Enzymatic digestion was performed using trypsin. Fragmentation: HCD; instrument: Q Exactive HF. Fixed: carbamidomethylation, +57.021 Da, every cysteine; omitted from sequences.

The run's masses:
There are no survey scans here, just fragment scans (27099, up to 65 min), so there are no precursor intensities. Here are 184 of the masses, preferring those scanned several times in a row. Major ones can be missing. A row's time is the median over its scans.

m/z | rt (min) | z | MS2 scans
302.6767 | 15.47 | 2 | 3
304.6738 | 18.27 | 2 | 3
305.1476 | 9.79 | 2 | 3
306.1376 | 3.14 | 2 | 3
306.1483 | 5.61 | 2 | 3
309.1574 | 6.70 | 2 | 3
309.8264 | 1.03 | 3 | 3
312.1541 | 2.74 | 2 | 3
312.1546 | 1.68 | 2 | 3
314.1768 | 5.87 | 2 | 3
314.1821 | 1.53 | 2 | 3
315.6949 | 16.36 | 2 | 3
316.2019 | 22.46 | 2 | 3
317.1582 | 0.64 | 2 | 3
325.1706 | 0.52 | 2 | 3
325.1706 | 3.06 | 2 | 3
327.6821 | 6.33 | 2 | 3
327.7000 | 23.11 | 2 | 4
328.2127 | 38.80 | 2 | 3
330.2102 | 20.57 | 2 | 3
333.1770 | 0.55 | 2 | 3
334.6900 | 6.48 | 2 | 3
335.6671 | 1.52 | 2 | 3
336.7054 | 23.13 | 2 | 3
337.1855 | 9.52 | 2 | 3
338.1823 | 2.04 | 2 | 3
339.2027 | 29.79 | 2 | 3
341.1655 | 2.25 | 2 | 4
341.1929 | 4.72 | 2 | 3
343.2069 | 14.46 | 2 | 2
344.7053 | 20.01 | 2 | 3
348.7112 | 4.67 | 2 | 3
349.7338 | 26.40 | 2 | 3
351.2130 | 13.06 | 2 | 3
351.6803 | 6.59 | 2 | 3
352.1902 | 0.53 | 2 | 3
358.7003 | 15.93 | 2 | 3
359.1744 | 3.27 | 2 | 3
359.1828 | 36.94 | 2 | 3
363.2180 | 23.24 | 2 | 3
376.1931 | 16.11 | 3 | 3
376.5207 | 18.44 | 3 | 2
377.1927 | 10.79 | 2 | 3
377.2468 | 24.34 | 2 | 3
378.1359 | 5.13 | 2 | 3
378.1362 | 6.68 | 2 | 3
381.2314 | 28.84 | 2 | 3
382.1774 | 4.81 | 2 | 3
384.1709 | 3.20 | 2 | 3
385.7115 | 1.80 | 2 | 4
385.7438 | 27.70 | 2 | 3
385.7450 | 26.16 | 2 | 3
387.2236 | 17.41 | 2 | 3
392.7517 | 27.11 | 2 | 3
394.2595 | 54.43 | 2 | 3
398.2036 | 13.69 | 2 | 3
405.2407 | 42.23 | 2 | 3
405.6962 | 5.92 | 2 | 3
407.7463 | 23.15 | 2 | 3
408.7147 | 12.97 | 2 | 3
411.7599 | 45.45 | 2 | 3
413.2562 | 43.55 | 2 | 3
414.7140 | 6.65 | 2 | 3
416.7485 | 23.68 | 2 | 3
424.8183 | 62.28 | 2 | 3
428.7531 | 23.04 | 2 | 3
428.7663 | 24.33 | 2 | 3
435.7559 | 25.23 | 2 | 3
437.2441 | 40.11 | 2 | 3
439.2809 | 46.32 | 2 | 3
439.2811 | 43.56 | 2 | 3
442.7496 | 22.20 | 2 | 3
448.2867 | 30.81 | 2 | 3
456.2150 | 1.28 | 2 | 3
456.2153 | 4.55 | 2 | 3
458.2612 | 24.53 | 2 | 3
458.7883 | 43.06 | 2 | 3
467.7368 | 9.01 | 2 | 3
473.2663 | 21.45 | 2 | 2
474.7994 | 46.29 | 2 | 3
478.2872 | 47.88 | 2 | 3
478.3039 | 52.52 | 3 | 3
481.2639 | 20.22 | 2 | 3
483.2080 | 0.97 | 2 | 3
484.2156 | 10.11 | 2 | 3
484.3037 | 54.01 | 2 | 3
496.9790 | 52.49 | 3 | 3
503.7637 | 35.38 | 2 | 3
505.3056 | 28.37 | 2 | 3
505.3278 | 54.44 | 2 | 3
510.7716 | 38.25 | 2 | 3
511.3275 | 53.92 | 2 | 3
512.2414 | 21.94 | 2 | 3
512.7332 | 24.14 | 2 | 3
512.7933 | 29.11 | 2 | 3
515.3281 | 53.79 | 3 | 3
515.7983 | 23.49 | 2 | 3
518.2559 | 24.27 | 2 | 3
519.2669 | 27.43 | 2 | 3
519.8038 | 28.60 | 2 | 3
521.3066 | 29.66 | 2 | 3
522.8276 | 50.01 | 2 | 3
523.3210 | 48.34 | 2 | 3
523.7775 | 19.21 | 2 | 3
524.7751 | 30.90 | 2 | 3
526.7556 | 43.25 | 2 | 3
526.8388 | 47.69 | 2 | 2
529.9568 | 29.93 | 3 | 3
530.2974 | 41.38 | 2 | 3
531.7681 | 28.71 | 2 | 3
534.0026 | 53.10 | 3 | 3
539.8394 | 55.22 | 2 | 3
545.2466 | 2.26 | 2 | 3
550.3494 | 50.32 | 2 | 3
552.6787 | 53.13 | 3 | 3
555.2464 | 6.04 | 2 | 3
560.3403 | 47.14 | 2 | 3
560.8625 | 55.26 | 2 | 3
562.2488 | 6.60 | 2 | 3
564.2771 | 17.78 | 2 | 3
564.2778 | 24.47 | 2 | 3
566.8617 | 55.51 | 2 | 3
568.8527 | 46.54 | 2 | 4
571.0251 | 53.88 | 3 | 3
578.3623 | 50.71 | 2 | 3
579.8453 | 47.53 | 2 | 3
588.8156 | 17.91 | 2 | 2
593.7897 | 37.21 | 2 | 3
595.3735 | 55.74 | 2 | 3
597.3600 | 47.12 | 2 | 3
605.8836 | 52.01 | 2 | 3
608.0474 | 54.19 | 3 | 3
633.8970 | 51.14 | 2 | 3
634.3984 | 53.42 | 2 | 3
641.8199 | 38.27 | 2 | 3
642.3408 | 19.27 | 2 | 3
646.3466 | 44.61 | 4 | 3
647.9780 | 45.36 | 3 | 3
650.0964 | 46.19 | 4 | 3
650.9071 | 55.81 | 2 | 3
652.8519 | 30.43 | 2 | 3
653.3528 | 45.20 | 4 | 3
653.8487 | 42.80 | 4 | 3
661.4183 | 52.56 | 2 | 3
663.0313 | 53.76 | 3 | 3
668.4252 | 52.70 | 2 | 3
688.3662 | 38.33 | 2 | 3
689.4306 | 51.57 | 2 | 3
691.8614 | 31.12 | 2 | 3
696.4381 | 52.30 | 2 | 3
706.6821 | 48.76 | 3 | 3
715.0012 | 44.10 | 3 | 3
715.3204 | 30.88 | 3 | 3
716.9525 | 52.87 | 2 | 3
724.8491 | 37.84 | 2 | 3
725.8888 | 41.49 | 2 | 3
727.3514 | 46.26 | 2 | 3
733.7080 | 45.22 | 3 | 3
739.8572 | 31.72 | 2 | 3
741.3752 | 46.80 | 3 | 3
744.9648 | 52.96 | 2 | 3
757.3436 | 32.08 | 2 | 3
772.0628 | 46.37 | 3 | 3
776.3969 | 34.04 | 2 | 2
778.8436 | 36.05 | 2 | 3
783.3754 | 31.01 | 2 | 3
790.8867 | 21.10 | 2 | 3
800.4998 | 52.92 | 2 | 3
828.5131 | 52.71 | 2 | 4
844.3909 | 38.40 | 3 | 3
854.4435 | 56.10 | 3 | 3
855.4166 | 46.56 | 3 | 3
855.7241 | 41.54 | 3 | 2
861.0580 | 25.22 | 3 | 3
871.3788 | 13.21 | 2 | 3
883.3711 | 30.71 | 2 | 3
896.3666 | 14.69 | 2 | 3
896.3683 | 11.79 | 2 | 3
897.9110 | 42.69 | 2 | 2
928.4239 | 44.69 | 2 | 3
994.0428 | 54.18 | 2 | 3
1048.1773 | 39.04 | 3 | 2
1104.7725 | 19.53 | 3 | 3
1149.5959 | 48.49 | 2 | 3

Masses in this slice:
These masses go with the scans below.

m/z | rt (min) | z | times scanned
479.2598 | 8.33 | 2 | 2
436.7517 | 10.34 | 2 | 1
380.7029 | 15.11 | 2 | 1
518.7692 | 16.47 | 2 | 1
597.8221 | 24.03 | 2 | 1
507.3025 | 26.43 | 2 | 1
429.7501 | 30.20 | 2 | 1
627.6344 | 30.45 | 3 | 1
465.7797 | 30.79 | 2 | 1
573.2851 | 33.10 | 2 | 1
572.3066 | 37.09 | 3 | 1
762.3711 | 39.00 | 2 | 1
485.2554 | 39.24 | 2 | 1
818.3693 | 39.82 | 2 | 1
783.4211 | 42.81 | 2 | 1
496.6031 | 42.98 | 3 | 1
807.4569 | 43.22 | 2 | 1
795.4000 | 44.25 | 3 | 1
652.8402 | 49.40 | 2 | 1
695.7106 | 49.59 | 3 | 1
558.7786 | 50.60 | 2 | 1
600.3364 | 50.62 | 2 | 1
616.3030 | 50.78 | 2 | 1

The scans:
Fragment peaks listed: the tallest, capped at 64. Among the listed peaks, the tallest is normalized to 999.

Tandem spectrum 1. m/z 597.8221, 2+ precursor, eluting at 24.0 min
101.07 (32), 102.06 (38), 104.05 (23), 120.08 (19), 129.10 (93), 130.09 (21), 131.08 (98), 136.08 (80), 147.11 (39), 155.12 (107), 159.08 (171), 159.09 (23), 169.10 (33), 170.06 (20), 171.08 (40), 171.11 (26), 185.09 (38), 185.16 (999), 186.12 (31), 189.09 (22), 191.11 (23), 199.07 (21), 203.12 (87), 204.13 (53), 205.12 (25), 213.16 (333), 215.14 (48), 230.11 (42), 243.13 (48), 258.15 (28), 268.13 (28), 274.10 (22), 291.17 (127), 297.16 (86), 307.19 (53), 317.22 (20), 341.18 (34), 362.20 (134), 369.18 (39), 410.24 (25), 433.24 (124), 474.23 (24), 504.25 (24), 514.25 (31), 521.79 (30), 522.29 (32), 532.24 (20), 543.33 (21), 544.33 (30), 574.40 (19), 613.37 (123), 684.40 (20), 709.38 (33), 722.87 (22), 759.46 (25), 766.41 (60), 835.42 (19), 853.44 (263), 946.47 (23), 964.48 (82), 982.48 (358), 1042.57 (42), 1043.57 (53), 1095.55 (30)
Assignment: VIESGLYAASGK
Reliability: 0.99
Alternatives: none
Assignments: a2 185.16 | y10 982.48 | b2 213.16 | y9 853.44 | internal-AS 159.08 | y4 362.20 | y3 291.17 | y5 433.24 | internal-AS-CO 131.08 | y1-H2O 129.10 | y10-H2O 964.48 | imm Y 136.08 | y8 766.41 | y2 204.13 | internal-IE-CO 215.14 | internal-IE 243.13 | internal-AAS 230.11 | y1 147.11 | imm E 102.06 | y7 709.38 | y2-H2O 186.12 | internal-SGL 258.15 | internal-GL 171.11 | internal-ESG 274.10 | y1-NH3 130.09

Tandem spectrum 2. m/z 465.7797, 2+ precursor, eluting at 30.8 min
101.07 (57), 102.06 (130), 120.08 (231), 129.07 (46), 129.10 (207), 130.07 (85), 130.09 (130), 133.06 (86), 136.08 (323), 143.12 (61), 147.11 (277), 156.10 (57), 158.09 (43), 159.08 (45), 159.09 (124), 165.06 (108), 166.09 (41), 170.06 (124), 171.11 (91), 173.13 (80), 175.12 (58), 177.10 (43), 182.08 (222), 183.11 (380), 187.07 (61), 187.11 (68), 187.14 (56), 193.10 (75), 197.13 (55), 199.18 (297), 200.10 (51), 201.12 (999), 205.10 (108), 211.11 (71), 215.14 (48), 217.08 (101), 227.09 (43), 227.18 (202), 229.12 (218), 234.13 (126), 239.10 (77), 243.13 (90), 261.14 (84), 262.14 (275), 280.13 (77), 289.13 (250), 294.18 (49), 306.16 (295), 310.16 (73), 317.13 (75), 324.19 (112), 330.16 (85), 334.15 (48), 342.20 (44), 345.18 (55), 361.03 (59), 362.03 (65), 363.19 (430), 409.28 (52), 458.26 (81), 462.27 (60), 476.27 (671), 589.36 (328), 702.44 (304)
Assignment: EVLILTDK
Reliability: 0.99
Alternatives: none
Assignments: a2 201.12 | y4 476.27 | y3 363.19 | y5 589.36 | y6 702.44 | internal-LI-CO 199.18 | y1 147.11 | y2 262.14 | b2 229.12 | y1-H2O 129.10 | internal-LI 227.18 | a1 102.06 | y1-NH3 130.09 | b3-H2O 324.19 | internal-TD 217.08 | internal-LTD 330.16 | y4-H2O 458.26 | b2-H2O 211.11 | internal-LT-CO 187.14 | internal-LT-H2O 197.13 | y3-H2O 345.18 | internal-LT 215.14 | b3 342.20

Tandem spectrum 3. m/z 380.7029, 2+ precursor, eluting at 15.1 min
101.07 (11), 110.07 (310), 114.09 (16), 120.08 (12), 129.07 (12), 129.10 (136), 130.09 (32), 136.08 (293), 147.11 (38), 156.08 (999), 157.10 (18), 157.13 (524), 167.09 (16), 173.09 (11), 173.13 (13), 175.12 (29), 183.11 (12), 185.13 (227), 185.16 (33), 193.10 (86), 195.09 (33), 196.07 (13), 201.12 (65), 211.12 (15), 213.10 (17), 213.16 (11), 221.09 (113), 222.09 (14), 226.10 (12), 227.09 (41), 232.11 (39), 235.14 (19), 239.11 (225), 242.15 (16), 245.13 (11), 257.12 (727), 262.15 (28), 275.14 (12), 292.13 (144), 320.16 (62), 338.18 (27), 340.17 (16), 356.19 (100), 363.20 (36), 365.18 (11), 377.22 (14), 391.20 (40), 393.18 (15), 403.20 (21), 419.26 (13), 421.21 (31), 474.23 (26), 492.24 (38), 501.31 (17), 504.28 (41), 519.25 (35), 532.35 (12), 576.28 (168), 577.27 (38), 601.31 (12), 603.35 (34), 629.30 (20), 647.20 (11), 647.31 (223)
Assignment: IAGYVTH
Reliability: 0.99
Alternatives: none
Assignments: y1 156.08 | y2 257.12 | a2 157.13 | imm H 110.07 | imm Y 136.08 | b2 185.13 | y2-H2O 239.11 | y6 647.31 | y5 576.28 | internal-AGY 292.13 | internal-GY 221.09 | y3 356.19 | internal-GY-CO 193.10 | internal-VT 201.12 | internal-GYV 320.16 | b5 504.28 | internal-AGYV 391.20 | y4 519.25 | internal-GYVT 421.21 | y3-H2O 338.18 | y6-H2O 629.30 | b3 242.15 | internal-VT-CO 173.13 | internal-AG 129.07 | internal-VT-H2O 183.11 | internal-AG-CO 101.07

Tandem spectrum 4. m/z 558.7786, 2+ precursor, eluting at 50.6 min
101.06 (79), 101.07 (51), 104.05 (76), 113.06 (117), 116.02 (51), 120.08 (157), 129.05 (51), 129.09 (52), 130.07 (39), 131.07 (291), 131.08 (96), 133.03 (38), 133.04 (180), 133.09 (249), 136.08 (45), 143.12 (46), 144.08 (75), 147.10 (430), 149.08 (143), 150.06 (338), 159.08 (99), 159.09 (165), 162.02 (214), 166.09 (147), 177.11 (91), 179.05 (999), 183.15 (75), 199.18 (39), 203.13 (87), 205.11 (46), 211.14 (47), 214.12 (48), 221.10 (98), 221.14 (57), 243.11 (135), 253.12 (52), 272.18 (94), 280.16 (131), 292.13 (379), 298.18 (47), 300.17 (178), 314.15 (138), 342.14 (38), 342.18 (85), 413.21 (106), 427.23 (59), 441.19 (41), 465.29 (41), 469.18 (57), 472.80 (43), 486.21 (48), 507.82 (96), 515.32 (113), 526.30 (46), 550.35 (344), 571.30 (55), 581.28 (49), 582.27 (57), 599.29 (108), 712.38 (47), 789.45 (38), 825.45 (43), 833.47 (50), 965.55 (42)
Assignment: QNGWLPISAM
Reliability: 0.80
Alternatives: other (prob. 0.20)
Assignments: y1 150.06 | imm W 159.09 | b2 243.11 | b5 599.29 | y2 221.10 | imm M 104.05 | b4-NH3 469.18 | b5-NH3 582.27 | a5 571.30 | a1 101.07 | b5-H2O 581.28 | b4 486.21

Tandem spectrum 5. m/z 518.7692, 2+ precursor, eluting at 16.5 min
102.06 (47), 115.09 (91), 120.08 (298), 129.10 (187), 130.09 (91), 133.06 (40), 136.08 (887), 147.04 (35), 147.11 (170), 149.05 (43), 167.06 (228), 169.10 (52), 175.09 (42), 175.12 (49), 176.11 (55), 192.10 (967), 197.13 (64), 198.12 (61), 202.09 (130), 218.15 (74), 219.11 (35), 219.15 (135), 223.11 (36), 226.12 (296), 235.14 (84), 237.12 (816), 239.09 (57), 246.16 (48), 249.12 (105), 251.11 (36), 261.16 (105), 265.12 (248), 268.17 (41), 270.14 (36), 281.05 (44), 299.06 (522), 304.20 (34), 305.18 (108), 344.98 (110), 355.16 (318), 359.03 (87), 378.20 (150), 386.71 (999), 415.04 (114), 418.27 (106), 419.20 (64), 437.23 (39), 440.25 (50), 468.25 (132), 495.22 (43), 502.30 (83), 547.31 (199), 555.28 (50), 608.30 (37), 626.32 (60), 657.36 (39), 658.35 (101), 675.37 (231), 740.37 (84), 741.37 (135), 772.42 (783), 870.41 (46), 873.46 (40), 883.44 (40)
Assignment: YTPQEISAK
Reliability: 0.99
Alternatives: none
Assignments: y7 2+ 386.71 | imm Y 136.08 | a2 237.12 | y7 772.42 | internal-PQE 355.16 | internal-PQ 226.12 | b2 265.12 | y6 675.37 | y5 547.31 | y1-H2O 129.10 | y1 147.11 | y7-NH3 2+ 378.20 | internal-PQEI 468.25 | y3 305.18 | y4 418.27 | y6-NH3 658.35 | y1-NH3 130.09 | y2 218.15 | internal-PQ-CO 198.12 | internal-PQEISA 626.32 | internal-PQEIS 555.28 | imm E 102.06 | y8 873.46 | y6-H2O 657.36 | y8 2+ 437.23

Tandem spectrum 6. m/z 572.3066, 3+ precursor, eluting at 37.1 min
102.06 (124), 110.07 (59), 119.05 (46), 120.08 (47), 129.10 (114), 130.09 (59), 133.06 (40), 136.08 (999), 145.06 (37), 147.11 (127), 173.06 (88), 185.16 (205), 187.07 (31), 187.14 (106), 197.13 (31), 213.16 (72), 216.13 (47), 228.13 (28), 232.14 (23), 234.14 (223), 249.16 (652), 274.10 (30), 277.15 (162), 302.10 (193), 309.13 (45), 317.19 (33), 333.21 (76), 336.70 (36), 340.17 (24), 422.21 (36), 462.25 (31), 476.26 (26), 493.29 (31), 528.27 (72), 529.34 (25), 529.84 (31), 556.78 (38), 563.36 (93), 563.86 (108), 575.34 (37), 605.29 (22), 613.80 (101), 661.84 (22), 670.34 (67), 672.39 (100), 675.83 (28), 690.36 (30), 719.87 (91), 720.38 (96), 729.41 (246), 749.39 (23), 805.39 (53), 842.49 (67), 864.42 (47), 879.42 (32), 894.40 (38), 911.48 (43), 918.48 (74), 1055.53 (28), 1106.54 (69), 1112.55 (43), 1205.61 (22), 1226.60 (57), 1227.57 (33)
Assignment: YIVINGHLDDIEVSK
Reliability: 0.99
Alternatives: none
Assignments: imm Y 136.08 | a2 249.16 | y2 234.14 | internal-IV-CO 185.16 | b2 277.15 | y1 147.11 | imm E 102.06 | y1-H2O 129.10 | y11 2+ 613.80 | y13 2+ isotope 720.38 | y13 2+ 719.87 | y3 333.21 | y8 918.48 | internal-IV 213.16 | y9 2+ 528.27 | y12 2+ 670.34 | imm H 110.07 | y1-NH3 130.09 | y11 1226.60 | y7 805.39 | y2-H2O 216.13 | internal-NGH 309.13 | y10 1112.55 | y10 2+ 556.78 | y5 575.34 | internal-INGH 422.21 | y4 462.25 | y6 690.36 | y9 1055.53 | internal-IN 228.13 | y12-NH3 2+ 661.84 | y11-NH3 2+ 605.29

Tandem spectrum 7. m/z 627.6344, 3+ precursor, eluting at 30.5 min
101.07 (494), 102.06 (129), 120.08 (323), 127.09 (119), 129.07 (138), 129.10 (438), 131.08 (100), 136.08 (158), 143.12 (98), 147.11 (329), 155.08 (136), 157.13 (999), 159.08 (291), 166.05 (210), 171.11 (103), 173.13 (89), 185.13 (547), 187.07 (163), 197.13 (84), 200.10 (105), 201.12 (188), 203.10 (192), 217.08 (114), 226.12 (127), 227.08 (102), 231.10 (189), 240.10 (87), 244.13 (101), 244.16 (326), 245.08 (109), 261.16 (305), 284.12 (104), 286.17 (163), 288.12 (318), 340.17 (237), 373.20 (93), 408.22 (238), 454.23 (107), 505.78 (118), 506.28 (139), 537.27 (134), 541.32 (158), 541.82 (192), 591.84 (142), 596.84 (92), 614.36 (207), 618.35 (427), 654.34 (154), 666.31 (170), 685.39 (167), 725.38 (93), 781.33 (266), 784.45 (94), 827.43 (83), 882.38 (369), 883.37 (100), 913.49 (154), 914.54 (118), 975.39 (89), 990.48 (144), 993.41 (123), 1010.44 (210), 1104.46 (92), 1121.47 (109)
Assignment: ALTEGLSAQQTDEEFNK
Reliability: 0.99
Alternatives: none
Assignments: a2 157.13 | b2 185.13 | imm Q 101.07 | y1-H2O 129.10 | y7 882.38 | y1 147.11 | imm F 120.08 | internal-TEG 288.12 | y2 261.16 | y6 781.33 | y3 408.22 | y8 1010.44 | y5 666.31 | b3 286.17 | b7-H2O 654.34 | y4 537.27 | imm E 102.06 | y8-NH3 993.41 | y9-NH3 1121.47 | b5-H2O 454.23 | y2-NH3 244.13 | y2 2+ 131.08 | b8-H2O 725.38

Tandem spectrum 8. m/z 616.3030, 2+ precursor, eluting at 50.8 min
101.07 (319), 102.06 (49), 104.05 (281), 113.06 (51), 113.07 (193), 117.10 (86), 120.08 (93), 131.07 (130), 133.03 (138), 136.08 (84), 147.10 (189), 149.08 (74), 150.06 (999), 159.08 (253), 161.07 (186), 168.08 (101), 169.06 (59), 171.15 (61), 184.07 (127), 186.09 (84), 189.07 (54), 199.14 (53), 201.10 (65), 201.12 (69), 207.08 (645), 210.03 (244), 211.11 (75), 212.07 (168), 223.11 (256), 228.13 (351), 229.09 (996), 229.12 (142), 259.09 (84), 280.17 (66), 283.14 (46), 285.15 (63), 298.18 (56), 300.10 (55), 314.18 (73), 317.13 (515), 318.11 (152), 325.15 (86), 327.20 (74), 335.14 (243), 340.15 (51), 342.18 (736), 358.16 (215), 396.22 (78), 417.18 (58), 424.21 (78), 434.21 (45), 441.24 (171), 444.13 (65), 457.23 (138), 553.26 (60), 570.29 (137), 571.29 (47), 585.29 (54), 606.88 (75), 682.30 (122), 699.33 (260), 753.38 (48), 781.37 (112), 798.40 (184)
Assignment: NNIVEEVVQGM
Reliability: 0.99
Alternatives: none
Assignments: y1 150.06 | b2 229.09 | b3 342.18 | y2 207.08 | y3-H2O 317.13 | internal-NI 228.13 | imm Q 101.07 | imm M 104.05 | b6 699.33 | y3 335.14 | internal-VEE 358.16 | b7 798.40 | b4 441.24 | b2-NH3 212.07 | y3-NH3 318.11 | internal-VE 229.12 | internal-VEEV 457.23 | b5 570.29 | b6-NH3 682.30 | b7-NH3 781.37 | b3-NH3 325.15 | internal-QG 186.09 | internal-EE 259.09 | b4-NH3 424.21 | internal-VE-H2O 211.11 | internal-NIV 327.20 | a3 314.18 | internal-VE-CO 201.12 | a2 201.10 | internal-VQG 285.15 | internal-VV-CO 171.15 | b5-NH3 553.26 | y4-NH3 417.18 | y2-H2O 189.07 | internal-VV 199.14 | internal-VEE-H2O 340.15 | imm E 102.06 | y4 434.21

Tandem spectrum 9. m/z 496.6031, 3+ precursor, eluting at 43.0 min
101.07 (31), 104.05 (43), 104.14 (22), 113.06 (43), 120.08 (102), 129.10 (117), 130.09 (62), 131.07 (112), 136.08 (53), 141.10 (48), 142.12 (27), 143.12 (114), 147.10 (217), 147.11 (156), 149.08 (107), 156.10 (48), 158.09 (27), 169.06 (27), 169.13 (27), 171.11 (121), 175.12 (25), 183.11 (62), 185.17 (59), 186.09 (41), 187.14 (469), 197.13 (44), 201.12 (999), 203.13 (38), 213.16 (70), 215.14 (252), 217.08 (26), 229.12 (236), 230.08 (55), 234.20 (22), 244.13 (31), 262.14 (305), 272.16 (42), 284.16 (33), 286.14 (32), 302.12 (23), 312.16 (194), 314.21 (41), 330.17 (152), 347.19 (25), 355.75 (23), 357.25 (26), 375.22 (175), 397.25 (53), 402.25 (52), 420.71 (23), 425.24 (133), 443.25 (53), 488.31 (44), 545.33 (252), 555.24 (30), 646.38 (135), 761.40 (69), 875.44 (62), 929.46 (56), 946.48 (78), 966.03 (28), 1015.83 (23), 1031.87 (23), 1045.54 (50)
Assignment: DLTIVANDTGLIDK
Reliability: 0.99
Alternatives: none
Assignments: a2 201.12 | internal-LT-CO 187.14 | y2 262.14 | y5 545.33 | internal-LT 215.14 | b2 229.12 | b3-H2O 312.16 | y3 375.22 | y1 147.11 | b3 330.17 | y6 646.38 | b4-H2O 425.24 | internal-VA 171.11 | y1-H2O 129.10 | internal-VA-CO 143.12 | y9 946.48 | internal-IV 213.16 | y7 761.40 | y1-NH3 130.09 | y8 875.44 | internal-IV-CO 185.17 | y9-NH3 929.46 | internal-ND 230.08 | b4 443.25 | internal-LT-H2O 197.13 | y4 488.31 | internal-TGL 272.16 | internal-AN 186.09 | internal-TIV 314.21 | y2-H2O 244.13 | internal-AN-CO 158.09 | internal-DT 217.08

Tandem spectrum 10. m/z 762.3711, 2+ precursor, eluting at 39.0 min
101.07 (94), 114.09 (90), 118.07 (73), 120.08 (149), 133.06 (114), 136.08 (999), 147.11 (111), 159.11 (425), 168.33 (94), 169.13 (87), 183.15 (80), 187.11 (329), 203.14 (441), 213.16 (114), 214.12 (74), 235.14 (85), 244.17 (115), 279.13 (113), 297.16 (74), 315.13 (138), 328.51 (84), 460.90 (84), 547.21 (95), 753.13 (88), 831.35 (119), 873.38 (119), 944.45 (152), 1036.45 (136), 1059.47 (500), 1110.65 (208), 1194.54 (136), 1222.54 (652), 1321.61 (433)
Assignment: SVYSQEHLDYVIA
Reliability: 0.99
Alternatives: none
Assignments: imm Y 136.08 | b10 1222.54 | b9 1059.47 | y2 203.14 | b11 1321.61 | a2 159.11 | b2 187.11 | b8 944.45 | a10 1194.54 | b7 831.35 | internal-VI 213.16 | imm Q 101.07

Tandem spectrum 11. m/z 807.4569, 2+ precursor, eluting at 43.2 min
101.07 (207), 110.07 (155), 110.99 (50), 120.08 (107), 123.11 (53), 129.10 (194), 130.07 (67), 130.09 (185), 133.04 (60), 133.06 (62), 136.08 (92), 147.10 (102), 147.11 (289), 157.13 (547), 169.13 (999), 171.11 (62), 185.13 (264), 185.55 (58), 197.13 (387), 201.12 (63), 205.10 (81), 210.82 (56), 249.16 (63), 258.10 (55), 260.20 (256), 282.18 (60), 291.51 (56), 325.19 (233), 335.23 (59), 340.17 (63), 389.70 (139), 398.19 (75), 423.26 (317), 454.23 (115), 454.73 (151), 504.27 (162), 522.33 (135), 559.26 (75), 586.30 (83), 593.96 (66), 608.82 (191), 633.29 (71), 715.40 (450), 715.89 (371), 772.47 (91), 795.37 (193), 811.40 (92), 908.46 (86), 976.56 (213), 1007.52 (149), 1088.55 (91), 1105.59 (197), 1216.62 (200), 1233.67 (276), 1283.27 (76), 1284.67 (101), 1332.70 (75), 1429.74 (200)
Assignment: AIPVQEGFHIVYLK
Reliability: 0.99
Alternatives: none
Assignments: internal-PV-CO 169.13 | a2 157.13 | y12 2+ 715.40 | internal-PV 197.13 | y3 423.26 | y1 147.11 | y10 1233.67 | b2 185.13 | y2 260.20 | internal-PVQ 325.19 | y8 976.56 | imm Q 101.07 | y10-NH3 1216.62 | y9 1105.59 | y1-H2O 129.10 | y10-NH3 2+ 608.82 | y1-NH3 130.09 | imm H 110.07 | y4 522.33 | internal-PVQE 454.23 | imm F 120.08 | imm Y 136.08 | y6 772.47 | b3 282.18

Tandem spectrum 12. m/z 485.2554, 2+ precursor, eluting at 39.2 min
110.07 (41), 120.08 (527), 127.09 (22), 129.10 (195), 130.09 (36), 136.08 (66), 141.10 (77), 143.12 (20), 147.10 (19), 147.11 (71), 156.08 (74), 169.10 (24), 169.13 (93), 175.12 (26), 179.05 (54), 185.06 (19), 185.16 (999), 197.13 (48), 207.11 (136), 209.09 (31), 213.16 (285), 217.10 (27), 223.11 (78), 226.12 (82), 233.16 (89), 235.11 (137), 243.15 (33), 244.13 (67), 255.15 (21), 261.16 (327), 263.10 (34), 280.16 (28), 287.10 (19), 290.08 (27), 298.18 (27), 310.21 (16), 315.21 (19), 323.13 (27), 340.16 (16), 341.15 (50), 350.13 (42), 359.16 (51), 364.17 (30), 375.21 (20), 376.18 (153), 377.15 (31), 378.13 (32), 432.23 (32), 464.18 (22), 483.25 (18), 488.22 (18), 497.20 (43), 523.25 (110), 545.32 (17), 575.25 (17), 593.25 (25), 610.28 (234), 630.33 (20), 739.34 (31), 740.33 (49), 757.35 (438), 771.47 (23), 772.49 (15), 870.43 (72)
Assignment: VLFSFDNK
Reliability: 0.99
Alternatives: none
Assignments: a2 185.16 | imm F 120.08 | y6 757.35 | y2 261.16 | b2 213.16 | y5 610.28 | y1-H2O 129.10 | y3 376.18 | internal-FS 235.11 | internal-FS-CO 207.11 | y4 523.25 | y7 870.43 | y1 147.11 | y2-NH3 244.13 | y3-NH3 359.16 | y6-NH3 740.33 | internal-FSFD 497.20 | internal-SFD 350.13 | y1-NH3 130.09 | internal-FD 263.10 | y2-H2O 243.15 | y6-H2O 739.34 | internal-FDN 377.15 | internal-FS-H2O 217.10 | y5-NH3 593.25 | internal-SFDN 464.18

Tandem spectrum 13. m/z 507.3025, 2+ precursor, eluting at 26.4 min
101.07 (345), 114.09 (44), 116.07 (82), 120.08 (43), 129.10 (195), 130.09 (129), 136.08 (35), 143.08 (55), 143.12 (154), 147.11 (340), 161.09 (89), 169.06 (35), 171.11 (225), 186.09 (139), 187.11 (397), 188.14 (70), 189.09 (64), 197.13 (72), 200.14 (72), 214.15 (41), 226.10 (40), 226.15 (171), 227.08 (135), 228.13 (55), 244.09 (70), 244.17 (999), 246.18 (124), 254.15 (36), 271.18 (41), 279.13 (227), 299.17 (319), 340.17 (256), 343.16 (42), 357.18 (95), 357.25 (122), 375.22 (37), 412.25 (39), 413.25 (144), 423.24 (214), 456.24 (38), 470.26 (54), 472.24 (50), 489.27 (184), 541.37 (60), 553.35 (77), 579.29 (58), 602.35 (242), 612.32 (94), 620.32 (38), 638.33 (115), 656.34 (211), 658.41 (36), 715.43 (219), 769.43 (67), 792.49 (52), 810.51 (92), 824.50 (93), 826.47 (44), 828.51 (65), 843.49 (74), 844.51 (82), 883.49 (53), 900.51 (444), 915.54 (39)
Assignment: IGQIINEVK
Reliability: 0.99
Alternatives: none
Assignments: y8 900.51 | imm Q 101.07 | y1 147.11 | b3 299.17 | y5 602.35 | b2 171.11 | y6 715.43 | y1-H2O 129.10 | y4 489.27 | a2 143.12 | y7-H2O 2+ 413.25 | y1-NH3 130.09 | y2 246.18 | internal-INE 357.18 | y7 843.49 | internal-IINE 470.26 | y8-NH3 883.49 | y4-NH3 472.24 | y7-NH3 826.47 | internal-NEV 343.16 | a3 271.18 | b4 412.25 | internal-INEV 456.24 | y3 375.22

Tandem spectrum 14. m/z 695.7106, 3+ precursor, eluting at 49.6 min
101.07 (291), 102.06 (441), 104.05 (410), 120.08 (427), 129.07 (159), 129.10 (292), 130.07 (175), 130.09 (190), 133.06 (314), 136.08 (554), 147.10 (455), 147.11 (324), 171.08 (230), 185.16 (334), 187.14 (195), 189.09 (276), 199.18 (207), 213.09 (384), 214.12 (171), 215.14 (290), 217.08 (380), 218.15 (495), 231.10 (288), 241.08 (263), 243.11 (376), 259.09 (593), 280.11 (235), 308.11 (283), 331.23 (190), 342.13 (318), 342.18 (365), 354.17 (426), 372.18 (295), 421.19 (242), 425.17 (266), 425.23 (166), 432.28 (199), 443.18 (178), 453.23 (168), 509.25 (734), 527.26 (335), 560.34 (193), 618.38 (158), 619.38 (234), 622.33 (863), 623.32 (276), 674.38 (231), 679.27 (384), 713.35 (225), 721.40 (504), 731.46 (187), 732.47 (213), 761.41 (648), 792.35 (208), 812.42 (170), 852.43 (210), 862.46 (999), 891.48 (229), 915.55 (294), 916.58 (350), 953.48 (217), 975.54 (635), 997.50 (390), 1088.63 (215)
Assignment: EELVNQVNALLTSNGATIAK
Reliability: 0.99
Alternatives: none
Assignments: y9 862.46 | y8 761.41 | y10 975.54 | b2 259.09 | y2 218.15 | a1 102.06 | b3-H2O 354.17 | b9 997.50 | internal-VNQ 342.18 | y1 147.11 | b3 372.18 | y1-H2O 129.10 | imm Q 101.07 | a2 231.10 | b2-H2O 241.08 | y7 674.38 | b6 713.35 | y11 1088.63 | y4 432.28 | y6 560.34 | y3 331.23 | y1-NH3 130.09 | b7 812.42 | b4-H2O 453.23

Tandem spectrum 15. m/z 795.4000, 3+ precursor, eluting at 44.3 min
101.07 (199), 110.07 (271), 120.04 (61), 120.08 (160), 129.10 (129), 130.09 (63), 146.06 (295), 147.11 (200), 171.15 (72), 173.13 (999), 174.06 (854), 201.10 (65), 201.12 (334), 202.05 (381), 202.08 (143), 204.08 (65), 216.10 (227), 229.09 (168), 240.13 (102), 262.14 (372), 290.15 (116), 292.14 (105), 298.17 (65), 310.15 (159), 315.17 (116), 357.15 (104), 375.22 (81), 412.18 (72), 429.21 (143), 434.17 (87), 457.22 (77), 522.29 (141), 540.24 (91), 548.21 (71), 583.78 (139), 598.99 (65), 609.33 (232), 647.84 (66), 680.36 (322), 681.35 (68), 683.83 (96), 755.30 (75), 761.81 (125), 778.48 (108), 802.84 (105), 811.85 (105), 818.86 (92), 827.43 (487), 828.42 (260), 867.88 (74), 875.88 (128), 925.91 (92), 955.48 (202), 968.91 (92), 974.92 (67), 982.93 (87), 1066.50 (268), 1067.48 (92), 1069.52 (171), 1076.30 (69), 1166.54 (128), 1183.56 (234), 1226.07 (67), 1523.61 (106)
Assignment: TQETQEIRTLNNQFASFIDK picked at isotope +1
Reliability: 0.95
Alternatives: none
Assignments: y7 827.43 | y2 262.14 | y6 680.36 | y10 1183.56 | y5 609.33 | y8 955.48 | y1 147.11 | imm Q 101.07 | y9 1069.52 | imm F 120.08 | y4 522.29 | y10-NH3 2+ 583.78 | y1-H2O 129.10 | y10-NH3 1166.54 | internal-NNQ 357.15 | y3 375.22 | y1-NH3 130.09

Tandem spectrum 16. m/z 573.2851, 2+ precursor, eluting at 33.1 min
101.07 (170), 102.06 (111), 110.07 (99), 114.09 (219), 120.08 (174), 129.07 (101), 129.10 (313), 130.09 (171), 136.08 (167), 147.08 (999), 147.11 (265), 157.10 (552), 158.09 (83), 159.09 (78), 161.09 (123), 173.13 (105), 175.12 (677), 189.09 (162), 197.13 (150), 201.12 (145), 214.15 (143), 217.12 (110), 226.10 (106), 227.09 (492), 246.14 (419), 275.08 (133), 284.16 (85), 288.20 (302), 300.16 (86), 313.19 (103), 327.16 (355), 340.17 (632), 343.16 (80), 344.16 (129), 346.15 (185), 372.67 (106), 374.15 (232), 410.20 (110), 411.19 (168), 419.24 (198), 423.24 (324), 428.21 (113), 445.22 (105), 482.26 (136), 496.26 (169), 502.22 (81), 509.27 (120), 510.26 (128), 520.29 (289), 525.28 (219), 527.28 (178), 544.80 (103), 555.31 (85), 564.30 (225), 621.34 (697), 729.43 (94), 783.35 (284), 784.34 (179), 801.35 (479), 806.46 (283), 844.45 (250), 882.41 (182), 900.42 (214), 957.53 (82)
Assignment: QLADVCGGVVGA
Reliability: 0.99
Alternatives: none
Assignments: y2 147.08 | b8 801.35 | y3 246.14 | b8-H2O 783.35 | internal-VCGG 374.15 | b9 900.42 | b9-H2O 882.41 | b8-NH3 784.34 | b5 527.28 | a1 101.07 | b4-NH3 411.19 | a2 214.15 | internal-CGG 275.08 | b5-NH3 510.26 | b5-H2O 509.27 | b4 428.21 | b4-H2O 410.20 | b3 313.19 | y2-H2O 129.07 | internal-LAD 300.16

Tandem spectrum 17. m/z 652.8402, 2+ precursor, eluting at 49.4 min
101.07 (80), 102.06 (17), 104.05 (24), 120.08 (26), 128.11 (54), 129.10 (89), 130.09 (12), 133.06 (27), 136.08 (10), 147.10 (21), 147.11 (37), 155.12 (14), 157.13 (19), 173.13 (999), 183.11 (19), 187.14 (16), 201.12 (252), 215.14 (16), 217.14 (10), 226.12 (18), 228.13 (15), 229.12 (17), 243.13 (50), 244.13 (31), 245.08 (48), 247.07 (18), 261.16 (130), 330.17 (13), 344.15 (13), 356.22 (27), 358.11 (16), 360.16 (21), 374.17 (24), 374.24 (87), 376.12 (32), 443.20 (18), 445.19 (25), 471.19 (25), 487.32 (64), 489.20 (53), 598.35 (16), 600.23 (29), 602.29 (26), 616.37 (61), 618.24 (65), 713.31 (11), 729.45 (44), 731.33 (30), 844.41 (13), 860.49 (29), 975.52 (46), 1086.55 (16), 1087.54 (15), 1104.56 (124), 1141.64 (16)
Assignment: TVEDMLEIINK
Reliability: 0.99
Alternatives: none
Assignments: a2 173.13 | b2 201.12 | y2 261.16 | y9 1104.56 | y1-H2O 129.10 | y3 374.24 | y4 487.32 | y5 616.37 | internal-EDML 489.20 | internal-LE 243.13 | internal-ED 245.08 | y8 975.52 | y6 729.45 | y1 147.11 | internal-EDM 376.12 | y2-NH3 244.13 | y7 860.49 | internal-LEI 356.22 | b4 445.19 | imm M 104.05 | internal-MLE 374.17 | internal-DML 360.16 | b2-H2O 183.11 | internal-DM 247.07 | imm E 102.06 | internal-VE 229.12 | internal-EDM-H2O 358.11 | y5-H2O 598.35 | y9-H2O 1086.55 | internal-LE-CO 215.14 | y9-NH3 1087.54 | internal-IN 228.13 | b3 330.17 | internal-VED 344.15 | y1-NH3 130.09

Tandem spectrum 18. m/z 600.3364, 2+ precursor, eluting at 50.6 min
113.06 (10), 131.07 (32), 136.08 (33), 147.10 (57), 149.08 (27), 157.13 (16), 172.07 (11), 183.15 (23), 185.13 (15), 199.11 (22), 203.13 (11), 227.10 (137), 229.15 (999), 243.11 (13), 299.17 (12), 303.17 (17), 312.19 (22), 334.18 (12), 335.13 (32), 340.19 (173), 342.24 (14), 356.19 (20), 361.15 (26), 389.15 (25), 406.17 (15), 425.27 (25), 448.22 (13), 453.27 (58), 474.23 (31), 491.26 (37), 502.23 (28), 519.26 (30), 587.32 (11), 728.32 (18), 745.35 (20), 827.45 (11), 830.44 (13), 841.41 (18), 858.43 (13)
Assignment: LANGYPEIIPL
Reliability: 0.99
Alternatives: none
Assignments: y2 229.15 | internal-PEI 340.19 | internal-PE 227.10 | internal-PEII 453.27 | a5 491.26 | imm Y 136.08 | internal-NGY 335.13 | b5 519.26 | b5-NH3 502.23 | internal-PE-CO 199.11 | b4 356.19 | b7 745.35 | b8-NH3 841.41 | b7-NH3 728.32 | a2 157.13 | internal-ANGY 406.17 | b2 185.13 | y3 342.24 | internal-ANG 243.11 | b8 858.43 | a8 830.44 | b3 299.17 | internal-NG 172.07

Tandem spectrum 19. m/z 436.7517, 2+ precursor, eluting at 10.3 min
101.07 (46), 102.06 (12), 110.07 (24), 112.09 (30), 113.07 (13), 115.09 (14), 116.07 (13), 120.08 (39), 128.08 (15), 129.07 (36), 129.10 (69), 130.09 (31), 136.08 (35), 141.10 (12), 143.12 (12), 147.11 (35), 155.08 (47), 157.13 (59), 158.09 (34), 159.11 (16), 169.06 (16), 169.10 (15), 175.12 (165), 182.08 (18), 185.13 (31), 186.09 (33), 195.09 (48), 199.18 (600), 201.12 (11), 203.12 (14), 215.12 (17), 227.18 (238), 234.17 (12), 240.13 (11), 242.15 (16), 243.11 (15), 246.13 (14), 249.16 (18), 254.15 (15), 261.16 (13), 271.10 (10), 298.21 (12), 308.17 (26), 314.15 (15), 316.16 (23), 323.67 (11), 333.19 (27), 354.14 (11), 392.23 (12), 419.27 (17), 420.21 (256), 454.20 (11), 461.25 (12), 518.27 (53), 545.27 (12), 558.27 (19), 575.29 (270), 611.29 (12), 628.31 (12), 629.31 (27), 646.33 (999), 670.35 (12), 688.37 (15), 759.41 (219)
Assignment: ILAGGQGTR
Reliability: 0.99
Alternatives: none
Assignments: y7 646.33 | a2 199.18 | y6 575.29 | b2 227.18 | y8 759.41 | y1 175.12 | internal-LA-CO 157.13 | y5 518.27 | imm Q 101.07 | internal-AG 129.07 | y1-NH3 158.09 | internal-GQ 186.09 | internal-LA 185.13 | imm R-NH3 112.09 | y7-NH3 629.31 | y3 333.19 | y3-NH3 316.16 | y6-NH3 558.27 | internal-LAG 242.15 | internal-AGGQ 314.15 | internal-GGQ 243.11 | y4 461.25 | y7-H2O 628.31 | b3 298.21 | y7 2+ 323.67

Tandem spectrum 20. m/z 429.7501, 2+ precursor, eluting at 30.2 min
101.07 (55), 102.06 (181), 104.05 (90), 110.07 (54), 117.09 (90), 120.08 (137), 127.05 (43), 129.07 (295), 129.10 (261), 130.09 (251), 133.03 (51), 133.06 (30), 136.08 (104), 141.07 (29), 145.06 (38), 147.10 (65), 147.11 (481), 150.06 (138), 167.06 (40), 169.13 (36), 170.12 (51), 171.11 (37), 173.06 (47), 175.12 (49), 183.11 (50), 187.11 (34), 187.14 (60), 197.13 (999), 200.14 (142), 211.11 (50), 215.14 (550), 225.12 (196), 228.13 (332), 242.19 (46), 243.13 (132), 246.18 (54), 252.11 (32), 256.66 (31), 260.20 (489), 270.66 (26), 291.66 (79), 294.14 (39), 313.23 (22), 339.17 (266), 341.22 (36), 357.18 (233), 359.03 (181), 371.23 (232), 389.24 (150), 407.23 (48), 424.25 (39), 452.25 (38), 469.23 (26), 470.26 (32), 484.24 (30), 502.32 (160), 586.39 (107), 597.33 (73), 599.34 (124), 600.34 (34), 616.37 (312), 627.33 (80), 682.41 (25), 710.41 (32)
Assignment: EINLEIK
Reliability: 0.95
Alternatives: none
Assignments: a2 215.14 | y2 260.20 | y1 147.11 | internal-IN 228.13 | y5 616.37 | b3-H2O 339.17 | y1-H2O 129.10 | y1-NH3 130.09 | b3 357.18 | y3-H2O 371.23 | b2-H2O 225.12 | a1 102.06 | y4 502.32 | y3 389.24 | internal-IN-CO 200.14 | b2 243.13 | y5-NH3 599.34 | y2-H2O 242.19 | b4-H2O 452.25 | internal-INL 341.22 | b4 470.26

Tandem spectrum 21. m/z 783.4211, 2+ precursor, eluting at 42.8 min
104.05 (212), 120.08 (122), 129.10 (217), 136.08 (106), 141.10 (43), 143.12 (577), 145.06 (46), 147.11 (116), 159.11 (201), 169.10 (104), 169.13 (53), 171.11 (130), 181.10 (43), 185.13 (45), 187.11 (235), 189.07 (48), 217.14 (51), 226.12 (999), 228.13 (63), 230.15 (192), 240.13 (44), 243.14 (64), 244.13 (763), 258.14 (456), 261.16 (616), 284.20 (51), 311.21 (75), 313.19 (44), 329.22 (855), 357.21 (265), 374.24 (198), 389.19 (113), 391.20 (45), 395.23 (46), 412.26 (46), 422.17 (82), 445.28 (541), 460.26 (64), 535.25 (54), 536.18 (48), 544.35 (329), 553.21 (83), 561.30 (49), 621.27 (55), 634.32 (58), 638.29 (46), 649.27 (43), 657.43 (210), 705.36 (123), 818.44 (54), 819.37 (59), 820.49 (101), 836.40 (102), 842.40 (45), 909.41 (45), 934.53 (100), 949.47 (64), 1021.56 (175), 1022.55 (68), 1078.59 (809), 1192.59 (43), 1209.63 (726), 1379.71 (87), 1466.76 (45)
Assignment: VSGIMGSNYIVAINK
Reliability: 0.99
Alternatives: none
Assignments: b3-H2O 226.12 | a4 329.22 | y10 1078.59 | b3 244.13 | y11 1209.63 | y2 261.16 | internal-GI-CO 143.12 | y4 445.28 | internal-SGI 258.14 | y5 544.35 | b4 357.21 | b2 187.11 | y1-H2O 129.10 | imm M 104.05 | y6 657.43 | a2 159.11 | y3 374.24 | y9 1021.56 | internal-GI 171.11 | y1 147.11 | internal-SGIM 389.19 | imm Y 136.08 | b2-H2O 169.10 | y7 820.49 | y8 934.53 | internal-GSNY 422.17 | y2-H2O 243.14 | internal-IN 228.13 | internal-IVA 284.20 | internal-MG 189.07 | internal-SG 145.06 | internal-AI 185.13 | b9 909.41 | internal-NYI 391.20 | y14 1466.76 | internal-SGI-H2O 240.13 | b12 1192.59

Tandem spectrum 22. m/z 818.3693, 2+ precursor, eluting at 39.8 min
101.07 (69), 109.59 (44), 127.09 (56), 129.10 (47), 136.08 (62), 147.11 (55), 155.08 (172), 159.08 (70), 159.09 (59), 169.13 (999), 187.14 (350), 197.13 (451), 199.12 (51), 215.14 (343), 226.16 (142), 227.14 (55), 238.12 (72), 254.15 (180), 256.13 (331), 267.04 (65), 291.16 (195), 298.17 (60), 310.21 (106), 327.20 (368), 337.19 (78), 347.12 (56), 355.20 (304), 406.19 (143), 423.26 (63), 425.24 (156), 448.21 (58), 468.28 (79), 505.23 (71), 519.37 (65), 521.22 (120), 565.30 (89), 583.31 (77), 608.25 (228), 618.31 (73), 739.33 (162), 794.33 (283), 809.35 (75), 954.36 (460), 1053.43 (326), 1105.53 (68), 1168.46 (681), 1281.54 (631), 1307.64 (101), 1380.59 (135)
Assignment: TGPVLDVCWSDDGSK
Reliability: 0.99
Alternatives: none
Assignments: internal-PV-CO 169.13 | y10 1168.46 | y11 1281.54 | y8 954.36 | internal-PV 197.13 | a4 327.20 | b3 256.13 | y9 1053.43 | b4 355.20 | y7 794.33 | y6 608.25 | y3 291.16 | internal-GPV 254.15 | internal-GP 155.08 | y13 2+ 739.33 | internal-PVLD 425.24 | y4 406.19 | y5 521.22 | internal-PVL 310.21 | b6-H2O 565.30 | b5 468.28 | b4-H2O 337.19 | b6 583.31 | precursor-H2O 2+ 809.35 | b3-H2O 238.12 | b2 159.08 | imm W 159.09 | internal-CW 347.12 | internal-GP-CO 127.09 | y1 147.11 | y1-H2O 129.10

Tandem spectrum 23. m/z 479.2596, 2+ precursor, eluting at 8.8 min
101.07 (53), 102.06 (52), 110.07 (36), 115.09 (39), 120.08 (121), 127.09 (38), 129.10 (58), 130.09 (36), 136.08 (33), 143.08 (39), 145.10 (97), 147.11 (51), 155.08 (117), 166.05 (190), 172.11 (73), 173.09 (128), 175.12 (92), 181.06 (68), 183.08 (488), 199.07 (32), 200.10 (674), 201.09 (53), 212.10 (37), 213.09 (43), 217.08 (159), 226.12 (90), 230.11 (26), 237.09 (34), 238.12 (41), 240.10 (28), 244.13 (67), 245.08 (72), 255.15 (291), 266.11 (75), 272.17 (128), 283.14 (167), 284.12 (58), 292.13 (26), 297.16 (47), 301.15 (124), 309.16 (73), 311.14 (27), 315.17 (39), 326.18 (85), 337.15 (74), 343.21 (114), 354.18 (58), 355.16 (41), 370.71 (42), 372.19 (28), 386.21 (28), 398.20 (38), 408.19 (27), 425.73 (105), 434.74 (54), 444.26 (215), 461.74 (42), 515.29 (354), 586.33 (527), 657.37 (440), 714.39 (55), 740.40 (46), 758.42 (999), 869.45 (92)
Assignment: AQTAAATAPR
Reliability: 0.99
Alternatives: none
Assignments: y8 758.42 | b2 200.10 | y6 586.33 | b2-NH3 183.08 | y7 657.37 | y5 515.29 | y2-NH3 255.15 | y4 444.26 | b3-H2O 283.14 | internal-TA 173.09 | y2 272.17 | b3 301.15 | internal-TA-H2O 155.08 | y3 343.21 | internal-TA-CO 145.10 | y1 175.12 | y9-NH3 869.45 | internal-TAA-H2O 226.12 | y3-NH3 326.18 | a2 172.11 | internal-TAA 244.13 | b3-NH3 284.12 | b4-H2O 354.18 | y9-H2O 2+ 434.74 | imm Q 101.07 | y8-H2O 740.40 | y8-H2O 2+ 370.71 | b4-NH3 355.16 | internal-TAAA 315.17 | internal-AA 143.08 | internal-AA-CO 115.09 | internal-QT-H2O 212.10 | b4 372.19 | internal-QT 230.11

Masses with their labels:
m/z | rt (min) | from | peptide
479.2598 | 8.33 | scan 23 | AQTAAATAPR
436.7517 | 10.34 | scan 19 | ILAGGQGTR
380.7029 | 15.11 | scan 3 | IAGYVTH
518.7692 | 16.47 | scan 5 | YTPQEISAK
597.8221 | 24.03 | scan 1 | VIESGLYAASGK
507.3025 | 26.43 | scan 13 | IGQIINEVK
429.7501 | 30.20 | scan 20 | EINLEIK
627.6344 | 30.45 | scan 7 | ALTEGLSAQQTDEEFNK
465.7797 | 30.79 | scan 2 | EVLILTDK
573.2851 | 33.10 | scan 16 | QLADVCGGVVGA
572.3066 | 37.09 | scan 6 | YIVINGHLDDIEVSK
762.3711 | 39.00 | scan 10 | SVYSQEHLDYVIA
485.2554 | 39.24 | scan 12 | VLFSFDNK
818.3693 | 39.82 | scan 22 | TGPVLDVCWSDDGSK
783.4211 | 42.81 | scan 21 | VSGIMGSNYIVAINK
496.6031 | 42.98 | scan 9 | DLTIVANDTGLIDK
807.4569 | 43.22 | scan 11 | AIPVQEGFHIVYLK
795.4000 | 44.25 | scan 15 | TQETQEIRTLNNQFASFIDK picked at isotope +1
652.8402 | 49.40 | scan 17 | TVEDMLEIINK
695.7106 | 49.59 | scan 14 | EELVNQVNALLTSNGATIAK
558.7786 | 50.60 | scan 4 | QNGWLPISAM (uncertain)
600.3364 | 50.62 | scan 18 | LANGYPEIIPL
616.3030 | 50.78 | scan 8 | NNIVEEVVQGM